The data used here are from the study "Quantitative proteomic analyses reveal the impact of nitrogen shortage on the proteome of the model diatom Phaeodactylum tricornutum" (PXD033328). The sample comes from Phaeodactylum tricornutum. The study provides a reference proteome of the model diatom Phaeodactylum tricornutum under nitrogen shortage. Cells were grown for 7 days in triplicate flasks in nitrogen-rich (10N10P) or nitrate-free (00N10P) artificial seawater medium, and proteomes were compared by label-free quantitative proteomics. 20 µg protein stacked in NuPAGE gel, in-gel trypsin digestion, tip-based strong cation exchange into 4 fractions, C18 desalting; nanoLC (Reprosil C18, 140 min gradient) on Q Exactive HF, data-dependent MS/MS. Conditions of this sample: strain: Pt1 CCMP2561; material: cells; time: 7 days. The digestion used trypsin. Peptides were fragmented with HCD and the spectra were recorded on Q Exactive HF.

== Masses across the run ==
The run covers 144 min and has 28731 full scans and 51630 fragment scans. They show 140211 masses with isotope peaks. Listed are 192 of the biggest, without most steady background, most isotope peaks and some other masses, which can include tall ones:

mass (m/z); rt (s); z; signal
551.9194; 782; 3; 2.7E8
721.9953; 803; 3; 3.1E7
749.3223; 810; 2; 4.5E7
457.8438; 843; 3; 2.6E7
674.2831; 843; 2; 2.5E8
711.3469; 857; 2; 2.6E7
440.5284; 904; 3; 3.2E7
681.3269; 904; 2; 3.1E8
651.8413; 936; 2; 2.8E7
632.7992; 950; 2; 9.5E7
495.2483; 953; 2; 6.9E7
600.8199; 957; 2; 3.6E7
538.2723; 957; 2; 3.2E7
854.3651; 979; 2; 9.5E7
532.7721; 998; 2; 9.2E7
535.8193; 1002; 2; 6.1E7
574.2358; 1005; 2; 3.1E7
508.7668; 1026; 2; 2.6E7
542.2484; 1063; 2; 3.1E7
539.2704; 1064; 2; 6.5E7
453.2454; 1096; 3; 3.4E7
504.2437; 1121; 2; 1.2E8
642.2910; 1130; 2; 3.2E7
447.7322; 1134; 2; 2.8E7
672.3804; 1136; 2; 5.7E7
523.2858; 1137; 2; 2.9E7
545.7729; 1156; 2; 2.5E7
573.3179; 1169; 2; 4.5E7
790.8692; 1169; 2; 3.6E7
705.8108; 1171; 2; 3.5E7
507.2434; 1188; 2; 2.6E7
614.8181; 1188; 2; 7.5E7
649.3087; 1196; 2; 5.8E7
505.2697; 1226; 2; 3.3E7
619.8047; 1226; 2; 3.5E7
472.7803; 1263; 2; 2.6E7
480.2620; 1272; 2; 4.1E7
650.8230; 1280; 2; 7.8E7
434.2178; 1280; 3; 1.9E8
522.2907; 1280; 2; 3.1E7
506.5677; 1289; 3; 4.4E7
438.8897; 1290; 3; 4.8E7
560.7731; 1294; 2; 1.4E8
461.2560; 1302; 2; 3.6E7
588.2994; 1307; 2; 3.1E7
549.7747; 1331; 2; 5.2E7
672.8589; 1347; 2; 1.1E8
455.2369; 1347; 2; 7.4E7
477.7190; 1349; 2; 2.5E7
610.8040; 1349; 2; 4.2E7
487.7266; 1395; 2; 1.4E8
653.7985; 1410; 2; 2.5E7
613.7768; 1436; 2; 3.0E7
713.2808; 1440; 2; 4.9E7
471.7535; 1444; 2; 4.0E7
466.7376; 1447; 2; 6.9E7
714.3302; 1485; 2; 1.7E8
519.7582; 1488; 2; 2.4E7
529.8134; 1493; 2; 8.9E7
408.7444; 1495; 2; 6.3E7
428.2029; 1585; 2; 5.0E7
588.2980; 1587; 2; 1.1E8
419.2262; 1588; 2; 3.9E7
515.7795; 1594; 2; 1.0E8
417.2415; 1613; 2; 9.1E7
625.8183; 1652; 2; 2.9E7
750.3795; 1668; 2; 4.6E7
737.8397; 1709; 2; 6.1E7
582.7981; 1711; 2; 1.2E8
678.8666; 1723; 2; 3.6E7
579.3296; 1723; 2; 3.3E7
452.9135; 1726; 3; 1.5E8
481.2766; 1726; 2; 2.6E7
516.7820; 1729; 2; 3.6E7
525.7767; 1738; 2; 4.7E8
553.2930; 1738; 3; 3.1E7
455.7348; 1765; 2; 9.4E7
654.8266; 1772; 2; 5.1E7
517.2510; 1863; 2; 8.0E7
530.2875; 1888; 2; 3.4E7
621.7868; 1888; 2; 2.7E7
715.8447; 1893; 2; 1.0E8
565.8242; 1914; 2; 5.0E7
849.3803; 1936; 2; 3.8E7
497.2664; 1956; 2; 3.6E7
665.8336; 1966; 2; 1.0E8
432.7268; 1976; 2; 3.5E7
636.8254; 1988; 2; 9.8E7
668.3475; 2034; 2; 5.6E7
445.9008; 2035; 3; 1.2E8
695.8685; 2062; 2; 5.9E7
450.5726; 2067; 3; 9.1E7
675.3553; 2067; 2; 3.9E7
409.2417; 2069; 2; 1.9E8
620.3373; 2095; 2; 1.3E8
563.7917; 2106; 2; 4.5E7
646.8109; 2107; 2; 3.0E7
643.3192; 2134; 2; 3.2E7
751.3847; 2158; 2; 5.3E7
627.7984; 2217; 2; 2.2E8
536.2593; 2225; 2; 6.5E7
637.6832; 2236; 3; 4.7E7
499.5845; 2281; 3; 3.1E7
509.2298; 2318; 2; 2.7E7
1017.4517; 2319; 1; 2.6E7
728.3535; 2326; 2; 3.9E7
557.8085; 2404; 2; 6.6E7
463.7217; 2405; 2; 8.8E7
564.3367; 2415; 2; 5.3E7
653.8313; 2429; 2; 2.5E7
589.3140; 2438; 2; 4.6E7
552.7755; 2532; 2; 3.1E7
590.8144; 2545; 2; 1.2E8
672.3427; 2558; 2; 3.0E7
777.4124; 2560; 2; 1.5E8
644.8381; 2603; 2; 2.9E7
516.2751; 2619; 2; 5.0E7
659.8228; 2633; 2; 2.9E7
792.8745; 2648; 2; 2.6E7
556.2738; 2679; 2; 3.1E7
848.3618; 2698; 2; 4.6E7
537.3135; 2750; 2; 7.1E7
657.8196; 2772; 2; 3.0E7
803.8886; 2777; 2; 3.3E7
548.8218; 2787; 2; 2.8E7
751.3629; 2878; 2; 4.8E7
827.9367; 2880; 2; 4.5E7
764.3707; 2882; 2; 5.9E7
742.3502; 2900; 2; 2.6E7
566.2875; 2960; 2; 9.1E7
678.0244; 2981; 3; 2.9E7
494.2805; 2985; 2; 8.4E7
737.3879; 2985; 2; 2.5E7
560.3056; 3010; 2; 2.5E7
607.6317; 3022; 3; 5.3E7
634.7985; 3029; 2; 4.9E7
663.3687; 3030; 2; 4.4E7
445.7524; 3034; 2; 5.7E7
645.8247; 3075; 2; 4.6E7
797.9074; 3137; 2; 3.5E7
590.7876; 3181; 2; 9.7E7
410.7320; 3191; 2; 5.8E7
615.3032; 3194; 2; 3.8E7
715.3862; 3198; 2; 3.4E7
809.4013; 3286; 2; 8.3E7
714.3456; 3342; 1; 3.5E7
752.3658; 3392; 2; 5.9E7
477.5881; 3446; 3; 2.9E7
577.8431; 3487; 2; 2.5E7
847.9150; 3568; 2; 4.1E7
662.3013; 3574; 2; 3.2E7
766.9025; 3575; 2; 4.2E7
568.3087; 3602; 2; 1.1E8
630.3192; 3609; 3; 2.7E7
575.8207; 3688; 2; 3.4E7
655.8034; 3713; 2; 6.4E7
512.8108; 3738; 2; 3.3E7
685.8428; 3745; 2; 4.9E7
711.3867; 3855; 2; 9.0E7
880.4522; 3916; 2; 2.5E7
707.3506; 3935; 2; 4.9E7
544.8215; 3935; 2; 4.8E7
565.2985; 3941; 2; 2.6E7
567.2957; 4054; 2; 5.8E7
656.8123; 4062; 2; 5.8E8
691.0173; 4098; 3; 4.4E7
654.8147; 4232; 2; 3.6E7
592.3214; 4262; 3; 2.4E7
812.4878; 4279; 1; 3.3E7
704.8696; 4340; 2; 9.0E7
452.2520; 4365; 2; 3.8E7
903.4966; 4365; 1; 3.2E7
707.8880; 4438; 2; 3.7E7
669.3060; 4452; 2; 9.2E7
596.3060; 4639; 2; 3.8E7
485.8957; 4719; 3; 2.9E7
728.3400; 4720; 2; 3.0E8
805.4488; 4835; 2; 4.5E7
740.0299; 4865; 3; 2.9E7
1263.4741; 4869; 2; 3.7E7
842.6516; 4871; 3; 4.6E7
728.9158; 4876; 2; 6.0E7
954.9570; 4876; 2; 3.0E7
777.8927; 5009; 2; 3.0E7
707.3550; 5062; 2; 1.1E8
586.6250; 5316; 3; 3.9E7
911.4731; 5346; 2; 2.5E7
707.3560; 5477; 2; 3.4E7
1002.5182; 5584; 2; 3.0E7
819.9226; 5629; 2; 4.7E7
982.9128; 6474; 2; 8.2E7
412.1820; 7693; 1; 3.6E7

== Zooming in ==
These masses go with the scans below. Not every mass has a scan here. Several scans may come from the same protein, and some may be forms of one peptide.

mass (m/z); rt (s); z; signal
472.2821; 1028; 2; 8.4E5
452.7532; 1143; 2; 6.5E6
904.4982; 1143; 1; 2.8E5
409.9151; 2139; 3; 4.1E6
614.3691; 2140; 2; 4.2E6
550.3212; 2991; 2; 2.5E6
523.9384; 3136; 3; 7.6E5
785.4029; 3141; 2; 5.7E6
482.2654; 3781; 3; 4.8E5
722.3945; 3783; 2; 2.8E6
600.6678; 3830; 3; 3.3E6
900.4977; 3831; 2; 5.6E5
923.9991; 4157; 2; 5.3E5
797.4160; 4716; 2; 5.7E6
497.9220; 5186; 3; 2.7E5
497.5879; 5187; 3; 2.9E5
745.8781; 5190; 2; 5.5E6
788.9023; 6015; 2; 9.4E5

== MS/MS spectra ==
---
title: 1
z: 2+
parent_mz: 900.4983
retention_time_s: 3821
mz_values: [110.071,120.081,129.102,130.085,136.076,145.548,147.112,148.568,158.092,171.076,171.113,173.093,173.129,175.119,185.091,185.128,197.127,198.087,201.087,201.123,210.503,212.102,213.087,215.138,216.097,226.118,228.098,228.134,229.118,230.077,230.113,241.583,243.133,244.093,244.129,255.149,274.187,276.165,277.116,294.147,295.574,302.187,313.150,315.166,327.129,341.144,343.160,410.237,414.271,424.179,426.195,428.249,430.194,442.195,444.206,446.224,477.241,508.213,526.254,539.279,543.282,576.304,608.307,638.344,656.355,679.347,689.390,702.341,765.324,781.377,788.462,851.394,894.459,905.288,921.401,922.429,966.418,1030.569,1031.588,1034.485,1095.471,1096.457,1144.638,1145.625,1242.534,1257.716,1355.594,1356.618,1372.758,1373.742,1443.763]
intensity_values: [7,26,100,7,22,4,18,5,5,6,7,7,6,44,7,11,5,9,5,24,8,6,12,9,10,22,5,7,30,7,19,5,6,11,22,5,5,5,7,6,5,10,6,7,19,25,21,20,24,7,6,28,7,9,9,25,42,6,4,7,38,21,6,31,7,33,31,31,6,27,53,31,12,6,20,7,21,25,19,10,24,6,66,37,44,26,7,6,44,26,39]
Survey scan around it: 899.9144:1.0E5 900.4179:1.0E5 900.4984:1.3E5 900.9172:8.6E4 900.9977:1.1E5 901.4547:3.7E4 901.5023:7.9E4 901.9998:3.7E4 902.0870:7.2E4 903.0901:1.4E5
Candidates, best first:
1. LDKADINEIVLVGGSTR | 99%
Identified fragments:
158.09,y1-17
175.12,y1
201.12,a2
229.12,b2
276.17,y2
315.17,internal-DKA
343.16,internal-DIN
410.24,b4-18
428.25,b4
430.19,internal-DKAD
477.24,y5
526.25,b5-17
543.28,b5
576.30,y6
638.34,b6-18
656.36,b6
689.39,y7
788.46,y8
1030.57,y10
1144.64,y11
1257.72,y12
1372.76,y13
1443.76,y14

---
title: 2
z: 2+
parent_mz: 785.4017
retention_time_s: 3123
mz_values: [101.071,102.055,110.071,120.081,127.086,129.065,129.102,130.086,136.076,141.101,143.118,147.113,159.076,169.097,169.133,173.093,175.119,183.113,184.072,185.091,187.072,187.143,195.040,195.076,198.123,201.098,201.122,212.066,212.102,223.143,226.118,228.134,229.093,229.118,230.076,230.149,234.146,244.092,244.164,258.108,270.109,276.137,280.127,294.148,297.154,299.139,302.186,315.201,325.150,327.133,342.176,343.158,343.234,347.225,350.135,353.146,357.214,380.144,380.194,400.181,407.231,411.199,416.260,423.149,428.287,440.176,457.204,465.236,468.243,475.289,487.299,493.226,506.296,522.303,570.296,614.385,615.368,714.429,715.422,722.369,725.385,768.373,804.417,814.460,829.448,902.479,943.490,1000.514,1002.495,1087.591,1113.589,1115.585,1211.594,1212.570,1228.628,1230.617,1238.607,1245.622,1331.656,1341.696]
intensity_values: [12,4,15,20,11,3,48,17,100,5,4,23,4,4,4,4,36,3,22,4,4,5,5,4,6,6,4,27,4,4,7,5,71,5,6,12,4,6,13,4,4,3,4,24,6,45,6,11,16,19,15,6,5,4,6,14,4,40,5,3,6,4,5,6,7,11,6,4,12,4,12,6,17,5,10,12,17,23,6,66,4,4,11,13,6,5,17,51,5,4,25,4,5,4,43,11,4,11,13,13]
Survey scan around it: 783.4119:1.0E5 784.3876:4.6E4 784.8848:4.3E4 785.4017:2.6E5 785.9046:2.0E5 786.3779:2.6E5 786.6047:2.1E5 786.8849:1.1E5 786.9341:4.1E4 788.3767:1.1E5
Candidates, best first:
1. NNIDLGNDVQALQR | 99%
Identified fragments:
101.07,imm Q
175.12,y1
201.10,a2
212.07,b2-17
229.09,b2
325.15,b3-17
342.18,b3
400.18,internal-DLGN
416.26,y3
440.18,b4-17
457.20,b4
487.30,y4
570.30,b5
615.37,y5
714.43,y6
829.45,y7
943.49,y8
1000.51,y9
1113.59,y10
1211.59,y11-17
1228.63,y11
1341.70,y12

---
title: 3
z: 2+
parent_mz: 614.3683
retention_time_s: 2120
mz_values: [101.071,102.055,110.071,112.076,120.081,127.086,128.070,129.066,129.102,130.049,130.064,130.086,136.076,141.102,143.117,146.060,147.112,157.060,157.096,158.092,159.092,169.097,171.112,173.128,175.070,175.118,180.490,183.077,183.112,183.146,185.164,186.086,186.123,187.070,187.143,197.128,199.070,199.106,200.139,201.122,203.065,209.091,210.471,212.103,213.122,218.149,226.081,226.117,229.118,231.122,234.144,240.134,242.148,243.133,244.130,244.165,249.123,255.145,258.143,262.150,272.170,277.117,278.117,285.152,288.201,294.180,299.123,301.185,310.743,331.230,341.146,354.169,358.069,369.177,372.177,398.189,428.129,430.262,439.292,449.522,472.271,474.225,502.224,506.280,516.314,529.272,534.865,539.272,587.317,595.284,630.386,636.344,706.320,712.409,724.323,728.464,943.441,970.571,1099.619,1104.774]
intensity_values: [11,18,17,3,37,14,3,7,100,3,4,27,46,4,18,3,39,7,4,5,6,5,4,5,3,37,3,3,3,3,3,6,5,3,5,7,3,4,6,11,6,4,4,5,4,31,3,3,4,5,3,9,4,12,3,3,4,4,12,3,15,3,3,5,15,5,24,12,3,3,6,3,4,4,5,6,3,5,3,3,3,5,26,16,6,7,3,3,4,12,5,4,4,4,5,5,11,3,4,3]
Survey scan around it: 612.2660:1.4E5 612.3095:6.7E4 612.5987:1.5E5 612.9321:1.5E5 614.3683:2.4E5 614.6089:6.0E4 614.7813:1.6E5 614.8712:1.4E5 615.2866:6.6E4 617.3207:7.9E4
Candidates, best first:
1. KEELLVGQIAK | 99%
Identified fragments:
101.07,imm Q
102.06,imm E
129.10,y1-18
130.09,y1-17
147.11,y1
200.14,y2-18
201.12,y2-17
218.15,y2
240.13,b2-18
258.14,b2
331.23,y3
369.18,b3-18
516.31,y5
728.46,y7
1099.62,y10

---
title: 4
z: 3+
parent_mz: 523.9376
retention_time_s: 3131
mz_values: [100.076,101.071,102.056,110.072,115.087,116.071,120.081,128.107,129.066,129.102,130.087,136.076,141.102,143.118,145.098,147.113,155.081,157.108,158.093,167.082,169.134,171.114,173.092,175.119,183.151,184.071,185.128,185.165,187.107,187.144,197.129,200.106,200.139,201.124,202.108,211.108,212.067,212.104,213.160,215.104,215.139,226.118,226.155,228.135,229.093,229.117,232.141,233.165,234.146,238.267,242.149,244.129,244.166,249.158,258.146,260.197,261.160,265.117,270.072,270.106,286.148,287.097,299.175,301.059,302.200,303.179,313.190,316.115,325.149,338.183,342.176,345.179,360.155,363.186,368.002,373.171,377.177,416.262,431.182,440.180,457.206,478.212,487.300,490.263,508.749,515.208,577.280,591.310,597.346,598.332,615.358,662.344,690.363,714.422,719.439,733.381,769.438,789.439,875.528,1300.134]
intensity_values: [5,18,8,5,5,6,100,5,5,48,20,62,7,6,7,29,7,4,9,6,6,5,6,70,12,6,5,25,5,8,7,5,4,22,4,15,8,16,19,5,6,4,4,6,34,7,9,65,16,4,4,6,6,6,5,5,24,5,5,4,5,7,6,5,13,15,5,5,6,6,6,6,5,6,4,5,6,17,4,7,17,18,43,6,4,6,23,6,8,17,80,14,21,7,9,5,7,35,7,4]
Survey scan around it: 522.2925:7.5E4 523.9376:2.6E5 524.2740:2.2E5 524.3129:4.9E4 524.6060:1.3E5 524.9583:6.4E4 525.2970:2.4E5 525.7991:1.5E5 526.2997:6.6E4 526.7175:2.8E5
The same neutral mass as scan 2, in a different charge state and at about the same time. Shared peaks include that scan's b2, b3, b4, y1, y3, y4, y5 and y6.
Candidates, best first:
1. NNIDLGNDVQALQR | 99%
Identified fragments:
101.07,imm Q
157.11,y1-18
158.09,y1-17
175.12,y1
212.07,b2-17
229.09,b2
286.15,y2-17
287.10,internal-GND
299.18,internal-VQA
303.18,y2
313.19,internal-QAL
325.15,b3-17
342.18,b3
416.26,y3
440.18,b4-17
457.21,b4
487.30,y4
598.33,y5-17
615.36,y5
714.42,y6

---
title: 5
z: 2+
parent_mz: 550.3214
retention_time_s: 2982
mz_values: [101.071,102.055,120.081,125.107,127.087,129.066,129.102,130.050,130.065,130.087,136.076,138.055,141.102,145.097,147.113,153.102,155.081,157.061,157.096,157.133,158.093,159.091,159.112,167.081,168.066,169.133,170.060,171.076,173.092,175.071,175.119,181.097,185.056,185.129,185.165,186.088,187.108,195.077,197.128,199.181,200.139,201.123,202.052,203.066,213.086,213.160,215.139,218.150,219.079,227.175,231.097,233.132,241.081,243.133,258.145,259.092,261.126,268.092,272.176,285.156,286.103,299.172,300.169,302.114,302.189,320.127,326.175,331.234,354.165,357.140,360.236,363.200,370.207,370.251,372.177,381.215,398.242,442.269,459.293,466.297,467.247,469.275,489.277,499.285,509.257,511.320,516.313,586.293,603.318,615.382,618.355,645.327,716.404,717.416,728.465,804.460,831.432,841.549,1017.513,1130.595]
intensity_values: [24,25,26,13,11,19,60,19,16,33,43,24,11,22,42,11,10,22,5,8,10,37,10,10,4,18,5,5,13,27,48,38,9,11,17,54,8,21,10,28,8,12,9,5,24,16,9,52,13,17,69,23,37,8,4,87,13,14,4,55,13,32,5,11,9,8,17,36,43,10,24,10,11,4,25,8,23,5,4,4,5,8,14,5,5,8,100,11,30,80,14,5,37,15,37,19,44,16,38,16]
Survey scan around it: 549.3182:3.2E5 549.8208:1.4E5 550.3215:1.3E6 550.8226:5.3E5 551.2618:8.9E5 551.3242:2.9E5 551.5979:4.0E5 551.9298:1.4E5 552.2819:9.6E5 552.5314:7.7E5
Compared with scan 3, the neutral mass is about 128.09 Da lighter. The peaks in common include scan 3's y1, y2, y3, y5 and y7.
Candidates, best first:
1. EELLVGQIAK | 99%
Identified fragments:
101.07,imm Q
102.06,a1
129.10,y1-18
130.09,y1-17
147.11,y1
200.14,y2-18
201.12,y2-17
218.15,y2
231.10,a2
241.08,b2-18
259.09,b2
285.16,internal-VGQ
299.17,internal-GQI
331.23,y3
354.17,b3-18
370.21,internal-GQIA
372.18,b3
398.24,internal-LVGQ
442.27,y4-17
459.29,y4
467.25,b4-18
499.29,y5-17
516.31,y5
615.38,y6
728.47,y7
841.55,y8

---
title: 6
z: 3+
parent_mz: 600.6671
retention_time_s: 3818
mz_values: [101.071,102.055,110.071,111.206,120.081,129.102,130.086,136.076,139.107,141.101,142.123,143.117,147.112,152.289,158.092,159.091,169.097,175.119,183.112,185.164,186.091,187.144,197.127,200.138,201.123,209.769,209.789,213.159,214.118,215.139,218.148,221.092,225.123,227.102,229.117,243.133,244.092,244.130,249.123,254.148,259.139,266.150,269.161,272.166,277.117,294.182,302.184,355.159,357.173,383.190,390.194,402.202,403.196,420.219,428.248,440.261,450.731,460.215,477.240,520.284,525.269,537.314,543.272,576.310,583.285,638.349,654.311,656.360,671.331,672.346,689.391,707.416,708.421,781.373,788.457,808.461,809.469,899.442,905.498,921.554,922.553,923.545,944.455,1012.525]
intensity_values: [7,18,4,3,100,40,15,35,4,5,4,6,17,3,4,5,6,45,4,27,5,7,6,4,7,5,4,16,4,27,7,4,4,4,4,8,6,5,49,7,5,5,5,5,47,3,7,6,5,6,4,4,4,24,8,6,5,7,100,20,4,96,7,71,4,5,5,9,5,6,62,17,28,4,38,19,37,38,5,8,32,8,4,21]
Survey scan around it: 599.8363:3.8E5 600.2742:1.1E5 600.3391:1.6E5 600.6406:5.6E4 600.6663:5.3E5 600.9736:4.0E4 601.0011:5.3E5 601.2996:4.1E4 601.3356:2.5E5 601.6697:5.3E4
Same neutral mass as scan 1, at another charge and at about the same time. Shared peaks include that scan's b4, b5, b6, y1, y5, y6, y7 and y8.
Candidates, best first:
1. LDKADINEIVLVGGSTR | 99%
Identified fragments:
102.06,imm E
158.09,y1-17
175.12,y1
201.12,a2
214.12,internal-VGG
229.12,b2
259.14,y2-17
357.17,internal-INE
402.20,y4-18
403.20,y4-17
420.22,y4
428.25,b4
460.22,y5-17
477.24,y5
525.27,b5-18
543.27,b5
576.31,y6
638.35,b6-18
656.36,b6
689.39,y7
788.46,y8
899.44,b8
1012.53,b9

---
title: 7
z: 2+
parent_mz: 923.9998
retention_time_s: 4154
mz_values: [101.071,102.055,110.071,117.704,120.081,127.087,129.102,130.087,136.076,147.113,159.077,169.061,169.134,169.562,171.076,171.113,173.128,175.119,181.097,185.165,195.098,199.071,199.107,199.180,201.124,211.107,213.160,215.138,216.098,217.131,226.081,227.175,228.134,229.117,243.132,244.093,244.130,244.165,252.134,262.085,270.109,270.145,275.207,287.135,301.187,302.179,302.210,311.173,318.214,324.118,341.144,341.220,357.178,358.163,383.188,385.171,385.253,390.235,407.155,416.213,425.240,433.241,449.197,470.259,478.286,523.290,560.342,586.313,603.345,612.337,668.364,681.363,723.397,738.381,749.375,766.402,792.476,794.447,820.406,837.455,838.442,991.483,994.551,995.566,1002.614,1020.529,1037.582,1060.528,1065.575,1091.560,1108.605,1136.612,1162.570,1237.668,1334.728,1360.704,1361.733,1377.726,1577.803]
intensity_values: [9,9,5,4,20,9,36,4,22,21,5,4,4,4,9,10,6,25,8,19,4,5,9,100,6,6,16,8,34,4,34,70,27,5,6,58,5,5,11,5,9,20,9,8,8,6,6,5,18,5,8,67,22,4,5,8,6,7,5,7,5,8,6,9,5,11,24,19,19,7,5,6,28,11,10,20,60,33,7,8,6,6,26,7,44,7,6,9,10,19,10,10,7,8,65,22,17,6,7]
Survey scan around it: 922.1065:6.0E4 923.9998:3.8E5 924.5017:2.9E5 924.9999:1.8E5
Candidates, best first:
1. IINEPTAASLAYGLDK[Carbamyl]K | 90%
Identified fragments:
102.06,imm E
129.10,y1-18
130.09,y1-17
136.08,imm Y
147.11,y1
199.18,a2
227.18,b2
244.13,internal-TAA
252.13,internal-PTA-18
270.15,internal-PTA
301.19,y2-17
318.21,y2
341.14,internal-NEP
341.22,b3
357.18,internal-INE
416.21,y3-17
433.24,y3
470.26,b4
586.31,y5-17
603.35,y5
668.36,b6
749.38,y6-17
766.40,y6
820.41,y7-17
837.46,y7
1020.53,y9-17
1037.58,y9
1091.56,y10-17
1108.61,y10
1360.70,y13-17
1377.73,y13

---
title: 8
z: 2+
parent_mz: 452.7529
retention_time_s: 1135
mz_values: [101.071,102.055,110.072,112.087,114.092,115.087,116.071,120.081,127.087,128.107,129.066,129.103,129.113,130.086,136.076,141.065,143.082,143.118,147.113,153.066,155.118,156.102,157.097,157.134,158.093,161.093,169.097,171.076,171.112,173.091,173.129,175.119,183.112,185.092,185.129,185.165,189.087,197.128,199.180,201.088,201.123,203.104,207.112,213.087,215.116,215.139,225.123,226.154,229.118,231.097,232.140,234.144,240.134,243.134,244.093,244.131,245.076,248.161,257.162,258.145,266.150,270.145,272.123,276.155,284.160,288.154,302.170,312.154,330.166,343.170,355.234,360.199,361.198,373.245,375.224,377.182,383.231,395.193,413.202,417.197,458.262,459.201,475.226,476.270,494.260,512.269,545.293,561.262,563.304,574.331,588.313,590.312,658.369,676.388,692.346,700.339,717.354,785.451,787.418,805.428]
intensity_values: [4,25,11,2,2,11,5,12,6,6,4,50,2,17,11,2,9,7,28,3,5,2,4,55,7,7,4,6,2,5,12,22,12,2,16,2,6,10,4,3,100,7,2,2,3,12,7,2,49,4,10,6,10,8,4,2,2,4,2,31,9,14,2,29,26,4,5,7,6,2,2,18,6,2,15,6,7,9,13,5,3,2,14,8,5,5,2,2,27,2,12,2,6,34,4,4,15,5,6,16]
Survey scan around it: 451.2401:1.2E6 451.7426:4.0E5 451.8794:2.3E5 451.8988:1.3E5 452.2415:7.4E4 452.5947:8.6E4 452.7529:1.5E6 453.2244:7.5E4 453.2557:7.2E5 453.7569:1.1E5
Candidates, best first:
1. VELSTVEK | 99%
Identified fragments:
102.06,imm E
129.10,y1-18
130.09,y1-17
147.11,y1
201.12,a2
229.12,b2
258.15,y2-18
270.15,internal-STV-18
276.16,y2
284.16,internal-LST-18
288.15,internal-STV
302.17,internal-LST
312.15,internal-ELS-18
330.17,internal-ELS
375.22,y3
417.20,internal-STVE
458.26,y4-18
476.27,y4
512.27,b5-18
545.29,y5-18
563.30,y5
676.39,y6
787.42,y7-18
805.43,y7

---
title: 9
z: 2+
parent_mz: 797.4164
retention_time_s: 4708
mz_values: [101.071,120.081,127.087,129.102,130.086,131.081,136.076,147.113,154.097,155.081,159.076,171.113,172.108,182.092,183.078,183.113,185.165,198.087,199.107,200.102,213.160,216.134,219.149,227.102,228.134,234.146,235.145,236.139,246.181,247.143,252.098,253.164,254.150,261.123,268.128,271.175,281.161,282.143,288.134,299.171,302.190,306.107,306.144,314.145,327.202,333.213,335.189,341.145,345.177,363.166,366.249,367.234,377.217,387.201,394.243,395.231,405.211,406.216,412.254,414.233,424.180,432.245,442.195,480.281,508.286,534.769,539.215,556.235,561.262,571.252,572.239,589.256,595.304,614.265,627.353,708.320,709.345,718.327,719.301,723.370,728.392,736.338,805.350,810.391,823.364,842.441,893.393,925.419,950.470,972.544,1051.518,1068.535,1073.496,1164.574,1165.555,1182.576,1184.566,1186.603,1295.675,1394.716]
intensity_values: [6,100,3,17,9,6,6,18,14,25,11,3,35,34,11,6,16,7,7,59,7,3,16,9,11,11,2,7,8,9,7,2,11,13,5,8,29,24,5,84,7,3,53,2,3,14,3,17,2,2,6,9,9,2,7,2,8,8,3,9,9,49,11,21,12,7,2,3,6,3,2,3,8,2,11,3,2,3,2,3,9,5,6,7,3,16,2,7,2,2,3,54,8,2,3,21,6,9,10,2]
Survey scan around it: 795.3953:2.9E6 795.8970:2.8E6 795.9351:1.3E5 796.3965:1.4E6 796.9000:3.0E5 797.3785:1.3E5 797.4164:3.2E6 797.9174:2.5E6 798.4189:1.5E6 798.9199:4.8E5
Candidates, best first:
1. QAVINPENTFFSVK | 99%
Identified fragments:
101.07,a1
120.08,imm F
129.10,y1-18
130.09,y1-17
147.11,y1
171.11,internal-AV
172.11,a2
182.09,b2-18
183.08,b2-17
185.17,internal-VI-28
199.11,internal-PE-28
200.10,b2
213.16,internal-VI
227.10,internal-PE
228.13,internal-IN
246.18,y2
271.18,a3
281.16,b3-18
282.14,b3-17
299.17,b3
327.20,internal-VIN
333.21,y3
341.15,internal-NPE
363.17,internal-NTF
394.24,b4-18
395.23,b4-17
412.25,b4
442.20,internal-PENT
480.28,y4
508.29,b5-18
534.77,y9^2+
627.35,y5
728.39,y6
842.44,y7
1051.52,y9-17
1068.54,y9
1164.57,y10-18
1165.56,y10-17
1182.58,y10
1295.68,y11
1394.72,y12

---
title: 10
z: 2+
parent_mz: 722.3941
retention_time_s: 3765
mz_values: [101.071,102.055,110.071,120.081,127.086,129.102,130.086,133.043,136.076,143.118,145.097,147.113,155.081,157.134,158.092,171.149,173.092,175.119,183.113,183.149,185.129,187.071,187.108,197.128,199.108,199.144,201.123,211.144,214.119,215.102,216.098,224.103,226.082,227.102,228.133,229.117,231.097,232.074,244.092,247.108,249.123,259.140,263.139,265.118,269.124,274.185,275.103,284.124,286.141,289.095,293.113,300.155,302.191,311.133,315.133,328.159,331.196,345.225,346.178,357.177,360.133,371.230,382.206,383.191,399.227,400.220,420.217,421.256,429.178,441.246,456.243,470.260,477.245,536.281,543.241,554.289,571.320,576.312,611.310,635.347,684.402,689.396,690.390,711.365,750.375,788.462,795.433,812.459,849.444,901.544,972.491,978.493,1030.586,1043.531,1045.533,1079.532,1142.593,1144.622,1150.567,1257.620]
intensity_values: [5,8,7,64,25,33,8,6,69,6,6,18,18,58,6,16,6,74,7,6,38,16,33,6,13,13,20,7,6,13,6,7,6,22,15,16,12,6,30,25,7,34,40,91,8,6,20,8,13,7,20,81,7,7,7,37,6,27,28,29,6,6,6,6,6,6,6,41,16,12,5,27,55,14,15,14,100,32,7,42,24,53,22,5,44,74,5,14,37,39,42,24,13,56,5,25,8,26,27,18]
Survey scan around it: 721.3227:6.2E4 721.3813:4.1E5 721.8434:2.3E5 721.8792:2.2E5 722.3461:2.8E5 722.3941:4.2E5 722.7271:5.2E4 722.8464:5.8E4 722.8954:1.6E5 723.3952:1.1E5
Compared with scan 6, the neutral mass is about 356.21 Da lighter. The peaks in common include scan 6's y1, y4, y5, y6, y7 and y8. Shifted by that mass: that scan's b5 to 187.07 (b2 here), b6 to 300.16 (b3 here), b8 to 543.24 (b5 here).
Candidates, best first:
1. ADINEIVLVGGSTR | 99%
Identified fragments:
102.06,imm E
158.09,y1-17
175.12,y1
187.07,b2
214.12,internal-VGG
259.14,y2-17
300.16,b3
346.18,y3-17
357.18,internal-INE
420.22,y4
456.24,internal-NEIV
470.26,internal-INEI
477.25,y5
543.24,b5
576.31,y6
689.40,y7
788.46,y8
901.54,y9
1030.59,y10
1144.62,y11
Looks chimeric with: EYATEVDVDFVR [z=2] - y2 274.19, b2 293.11, y3 421.26, y4 536.28, y5 635.35, y6 750.38, y7 849.44, y8 978.49, y9 1079.53, y10 1150.57

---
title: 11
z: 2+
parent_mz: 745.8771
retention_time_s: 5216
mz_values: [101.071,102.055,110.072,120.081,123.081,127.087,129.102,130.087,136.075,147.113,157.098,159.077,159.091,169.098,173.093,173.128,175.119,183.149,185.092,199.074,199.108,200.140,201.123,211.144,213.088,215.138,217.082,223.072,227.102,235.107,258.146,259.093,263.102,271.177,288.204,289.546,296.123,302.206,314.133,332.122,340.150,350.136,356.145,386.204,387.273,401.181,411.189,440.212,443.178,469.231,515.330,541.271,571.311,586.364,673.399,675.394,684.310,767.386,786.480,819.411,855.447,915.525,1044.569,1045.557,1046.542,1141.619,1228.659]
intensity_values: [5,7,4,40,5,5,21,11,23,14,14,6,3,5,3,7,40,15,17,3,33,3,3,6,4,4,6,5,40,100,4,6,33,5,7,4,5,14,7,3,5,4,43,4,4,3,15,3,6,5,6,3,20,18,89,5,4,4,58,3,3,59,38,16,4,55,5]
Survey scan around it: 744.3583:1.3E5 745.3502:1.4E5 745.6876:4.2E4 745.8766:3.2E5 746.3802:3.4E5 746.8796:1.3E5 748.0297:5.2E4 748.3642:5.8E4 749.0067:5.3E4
Candidates, best first:
1. DFSPEEISAQVLR | 99%
Identified fragments:
101.07,imm Q
102.06,imm E
120.08,imm F
157.10,internal-SP-28
159.08,internal-SA
173.13,internal-IS-28
175.12,y1
185.09,internal-SP
199.11,internal-PE-28
201.12,internal-IS
227.10,internal-PE
235.11,a2
259.09,internal-EE
263.10,b2
271.18,y2-17
288.20,y2
296.12,internal-SPE-18
314.13,internal-SPE
332.12,b3-18
350.14,b3
356.15,internal-PEE
386.20,internal-SAQV
387.27,y3
443.18,internal-SPEE
469.23,internal-PEEI
515.33,y4
571.31,y10^2+
586.36,y5
673.40,y6
786.48,y7
915.53,y8
1044.57,y9
1141.62,y10
1228.66,y11

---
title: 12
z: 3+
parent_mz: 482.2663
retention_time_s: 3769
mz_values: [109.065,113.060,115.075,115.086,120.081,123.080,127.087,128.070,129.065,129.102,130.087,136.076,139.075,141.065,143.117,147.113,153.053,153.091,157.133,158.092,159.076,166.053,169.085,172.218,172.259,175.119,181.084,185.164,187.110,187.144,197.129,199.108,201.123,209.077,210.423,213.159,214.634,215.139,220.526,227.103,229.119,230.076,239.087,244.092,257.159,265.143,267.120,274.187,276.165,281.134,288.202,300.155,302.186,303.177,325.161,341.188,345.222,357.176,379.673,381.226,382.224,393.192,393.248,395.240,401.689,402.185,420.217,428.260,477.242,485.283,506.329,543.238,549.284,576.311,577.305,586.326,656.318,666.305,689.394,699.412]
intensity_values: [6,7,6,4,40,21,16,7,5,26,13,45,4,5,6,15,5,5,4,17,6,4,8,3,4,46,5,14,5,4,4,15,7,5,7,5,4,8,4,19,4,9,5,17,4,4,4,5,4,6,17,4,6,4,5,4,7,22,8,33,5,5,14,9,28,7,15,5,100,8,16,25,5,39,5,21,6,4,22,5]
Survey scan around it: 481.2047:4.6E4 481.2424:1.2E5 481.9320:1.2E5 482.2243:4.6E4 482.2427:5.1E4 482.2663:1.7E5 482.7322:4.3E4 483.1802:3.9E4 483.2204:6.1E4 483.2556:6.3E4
Candidates, best first:
1. ADINEIVLVGGSTR selected as M+1 | 99%
Identified fragments:
158.09,y1-17
159.08,a2
175.12,y1
276.17,y2
300.16,b3
357.18,internal-INE
420.22,y4
477.24,y5
543.24,b5
576.31,y6
656.32,b6
689.39,y7

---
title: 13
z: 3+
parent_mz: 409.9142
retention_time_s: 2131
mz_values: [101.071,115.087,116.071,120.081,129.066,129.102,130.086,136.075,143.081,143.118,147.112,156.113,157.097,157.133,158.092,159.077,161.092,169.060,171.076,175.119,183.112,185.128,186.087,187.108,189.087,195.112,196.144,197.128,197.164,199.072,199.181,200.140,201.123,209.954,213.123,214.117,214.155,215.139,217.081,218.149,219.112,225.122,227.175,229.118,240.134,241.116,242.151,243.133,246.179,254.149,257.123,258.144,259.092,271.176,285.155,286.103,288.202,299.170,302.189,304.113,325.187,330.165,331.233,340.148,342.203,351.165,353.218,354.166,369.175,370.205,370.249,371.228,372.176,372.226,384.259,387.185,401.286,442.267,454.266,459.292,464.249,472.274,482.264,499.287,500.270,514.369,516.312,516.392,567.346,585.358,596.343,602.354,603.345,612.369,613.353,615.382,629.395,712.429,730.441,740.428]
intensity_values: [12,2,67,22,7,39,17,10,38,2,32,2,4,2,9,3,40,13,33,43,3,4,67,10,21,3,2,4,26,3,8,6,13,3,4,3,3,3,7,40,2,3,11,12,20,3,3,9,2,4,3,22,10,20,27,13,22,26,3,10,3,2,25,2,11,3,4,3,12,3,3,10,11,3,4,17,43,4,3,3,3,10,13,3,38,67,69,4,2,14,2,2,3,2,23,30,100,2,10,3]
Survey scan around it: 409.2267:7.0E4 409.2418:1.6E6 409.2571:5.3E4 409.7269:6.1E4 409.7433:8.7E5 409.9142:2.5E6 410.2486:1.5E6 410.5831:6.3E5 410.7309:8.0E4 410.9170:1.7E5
The same neutral mass as scan 3, at another charge and at about the same time. Shared peaks include that scan's b2, y1, y2, y3 and y5.
Candidates, best first:
1. KEELLVGQIAK | 99%
Identified fragments:
101.07,imm Q
129.10,y1-18
130.09,y1-17
147.11,y1
200.14,y2-18
201.12,y2-17
218.15,y2
240.13,b2-18
241.12,b2-17
258.14,b2
285.16,internal-VGQ
299.17,internal-GQI
331.23,y3
354.17,internal-EEL-18
369.18,b3-18
370.21,internal-GQIA
372.18,internal-EEL
387.19,b3
442.27,y4-17
459.29,y4
472.27,a4
482.26,b4-18
499.29,y5-17
500.27,b4
516.31,y5
585.36,a5
613.35,b5
615.38,y6
712.43,b6
Looks chimeric with: STDLLIR [z=2] - y1 175.12, b2 189.09, y2 288.20, b3 304.11, y3 401.29, y4 514.37, y5 629.40, y6 730.44

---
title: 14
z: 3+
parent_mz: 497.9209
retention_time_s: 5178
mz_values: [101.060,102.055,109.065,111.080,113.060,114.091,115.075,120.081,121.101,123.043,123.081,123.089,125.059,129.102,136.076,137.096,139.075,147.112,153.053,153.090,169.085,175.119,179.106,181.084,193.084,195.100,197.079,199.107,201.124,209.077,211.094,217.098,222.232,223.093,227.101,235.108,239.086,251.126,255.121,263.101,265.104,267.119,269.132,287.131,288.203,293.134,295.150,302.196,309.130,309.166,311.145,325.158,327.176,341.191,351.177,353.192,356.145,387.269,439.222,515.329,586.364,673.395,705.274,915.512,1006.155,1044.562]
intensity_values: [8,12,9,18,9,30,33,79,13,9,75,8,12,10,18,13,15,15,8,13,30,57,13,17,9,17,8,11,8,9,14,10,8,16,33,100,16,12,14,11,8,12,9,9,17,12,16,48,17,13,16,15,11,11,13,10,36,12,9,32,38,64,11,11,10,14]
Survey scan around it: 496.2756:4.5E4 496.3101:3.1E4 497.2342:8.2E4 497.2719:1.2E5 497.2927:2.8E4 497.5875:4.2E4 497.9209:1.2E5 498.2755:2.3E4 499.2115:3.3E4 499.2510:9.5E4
Candidates, best first:
1. DFSPEEISAQVLR selected as M+1 | 99%
Identified fragments:
102.06,imm E
120.08,imm F
175.12,y1
235.11,a2
263.10,b2
287.13,internal-SAQ
288.20,y2
356.15,internal-PEE
387.27,y3
515.33,y4
586.36,y5
673.40,y6
705.27,b6
915.51,y8
1044.56,y9

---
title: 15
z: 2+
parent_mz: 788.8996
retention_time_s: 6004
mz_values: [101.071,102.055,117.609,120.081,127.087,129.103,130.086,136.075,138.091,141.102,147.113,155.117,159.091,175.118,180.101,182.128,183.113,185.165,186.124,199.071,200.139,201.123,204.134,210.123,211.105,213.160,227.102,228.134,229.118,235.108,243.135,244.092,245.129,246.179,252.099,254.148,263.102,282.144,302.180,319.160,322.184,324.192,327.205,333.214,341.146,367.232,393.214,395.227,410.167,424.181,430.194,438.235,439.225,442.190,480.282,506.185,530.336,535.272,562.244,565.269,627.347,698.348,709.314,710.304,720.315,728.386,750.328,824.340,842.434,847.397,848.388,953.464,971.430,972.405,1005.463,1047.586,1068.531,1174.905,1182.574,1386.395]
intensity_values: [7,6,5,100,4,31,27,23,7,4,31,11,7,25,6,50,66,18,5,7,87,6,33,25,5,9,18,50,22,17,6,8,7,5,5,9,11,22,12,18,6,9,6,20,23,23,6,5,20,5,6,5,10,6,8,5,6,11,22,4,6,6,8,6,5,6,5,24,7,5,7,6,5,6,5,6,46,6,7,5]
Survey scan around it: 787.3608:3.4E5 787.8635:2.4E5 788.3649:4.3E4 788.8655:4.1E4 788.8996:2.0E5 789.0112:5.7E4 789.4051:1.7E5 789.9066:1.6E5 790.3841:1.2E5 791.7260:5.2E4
Compared with scan 9, this peptide measures about 17.03 Da lighter. The peaks in common include scan 9's y2, y3, y4, y5, y6, y7, y9 and y10. Moved by the same mass: scan 9's b3 to 282.14, b4 to 395.23.
Candidates, best first:
1. [Gln->pyro-Glu]-QAVINPENTFFSVK | 90%
Identified fragments:
101.07,imm Q
102.06,imm E
120.08,imm F
129.10,y1-18
130.09,y1-17
147.11,y1
246.18,y2
254.15,a3
282.14,b3
333.21,y3
341.15,internal-NPE
367.23,a4
395.23,b4
442.19,internal-PENT
480.28,y4
627.35,y5
728.39,y6
842.43,y7
953.46,y8-18
1068.53,y9
1182.57,y10

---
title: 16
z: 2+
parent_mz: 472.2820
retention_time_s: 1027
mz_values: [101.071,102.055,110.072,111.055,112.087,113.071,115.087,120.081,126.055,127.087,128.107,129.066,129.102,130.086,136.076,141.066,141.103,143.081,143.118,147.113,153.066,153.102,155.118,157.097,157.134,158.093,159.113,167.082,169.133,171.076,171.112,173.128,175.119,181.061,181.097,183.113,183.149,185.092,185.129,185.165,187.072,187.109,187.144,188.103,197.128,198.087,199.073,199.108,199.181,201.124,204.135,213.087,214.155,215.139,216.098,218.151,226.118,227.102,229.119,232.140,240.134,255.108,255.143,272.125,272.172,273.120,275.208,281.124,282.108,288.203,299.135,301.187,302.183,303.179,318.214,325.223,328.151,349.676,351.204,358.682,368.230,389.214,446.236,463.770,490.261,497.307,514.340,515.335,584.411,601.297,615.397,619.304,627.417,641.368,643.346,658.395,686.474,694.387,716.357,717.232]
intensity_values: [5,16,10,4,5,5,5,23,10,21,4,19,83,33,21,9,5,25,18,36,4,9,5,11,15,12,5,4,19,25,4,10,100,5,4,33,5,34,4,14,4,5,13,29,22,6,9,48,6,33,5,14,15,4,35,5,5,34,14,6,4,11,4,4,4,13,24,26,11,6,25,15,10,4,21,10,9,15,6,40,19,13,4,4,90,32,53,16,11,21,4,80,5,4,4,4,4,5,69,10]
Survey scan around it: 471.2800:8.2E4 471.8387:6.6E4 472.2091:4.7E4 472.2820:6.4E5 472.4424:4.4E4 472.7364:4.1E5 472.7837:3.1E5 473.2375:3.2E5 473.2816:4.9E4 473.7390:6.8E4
Candidates, best first:
1. NTTIPVK[Carbamyl]K | 90%
Identified fragments:
129.10,y1-18
130.09,y1-17
147.11,y1
188.10,a2
198.09,b2-18
199.07,b2-17
216.10,b2
299.14,b3-18
301.19,y2-17
318.21,y2
463.77,p-17^2+
497.31,y4-17
514.34,y4
627.42,y5

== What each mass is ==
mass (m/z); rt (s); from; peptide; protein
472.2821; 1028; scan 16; NTTIPVK[Carbamyl]K; dnaK
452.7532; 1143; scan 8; VELSTVEK; dnaK
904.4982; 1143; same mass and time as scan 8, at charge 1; VELSTVEK; dnaK
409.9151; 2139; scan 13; KEELLVGQIAK; dnaK
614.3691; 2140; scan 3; KEELLVGQIAK; dnaK
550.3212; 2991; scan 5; EELLVGQIAK; dnaK
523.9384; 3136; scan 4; NNIDLGNDVQALQR; dnaK
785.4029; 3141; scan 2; NNIDLGNDVQALQR; dnaK
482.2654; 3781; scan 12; ADINEIVLVGGSTR selected as M+1; dnaK
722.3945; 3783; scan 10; ADINEIVLVGGSTR; dnaK
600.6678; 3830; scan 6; LDKADINEIVLVGGSTR; dnaK
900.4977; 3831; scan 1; LDKADINEIVLVGGSTR; dnaK
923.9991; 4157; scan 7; IINEPTAASLAYGLDK[Carbamyl]K; dnaK
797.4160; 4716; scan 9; QAVINPENTFFSVK; dnaK
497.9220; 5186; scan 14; DFSPEEISAQVLR selected as M+1; dnaK
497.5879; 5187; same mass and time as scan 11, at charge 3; DFSPEEISAQVLR; dnaK
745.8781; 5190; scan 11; DFSPEEISAQVLR; dnaK
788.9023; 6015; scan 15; [Gln->pyro-Glu]-QAVINPENTFFSVK; dnaK

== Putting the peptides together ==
- Scans 1, 2, 3, 4, 5, 6, 7, 8, 9, 10, 11, 12, 13, 14, 15 and 16: 10 peptides of Chaperone protein dnaK (dnaK, A0T0H7). These scans cover residues 45-55, 57-70, 109-121, 168-184, 243-256, 266-273, 324-340 and 410-417 of its 613 residues.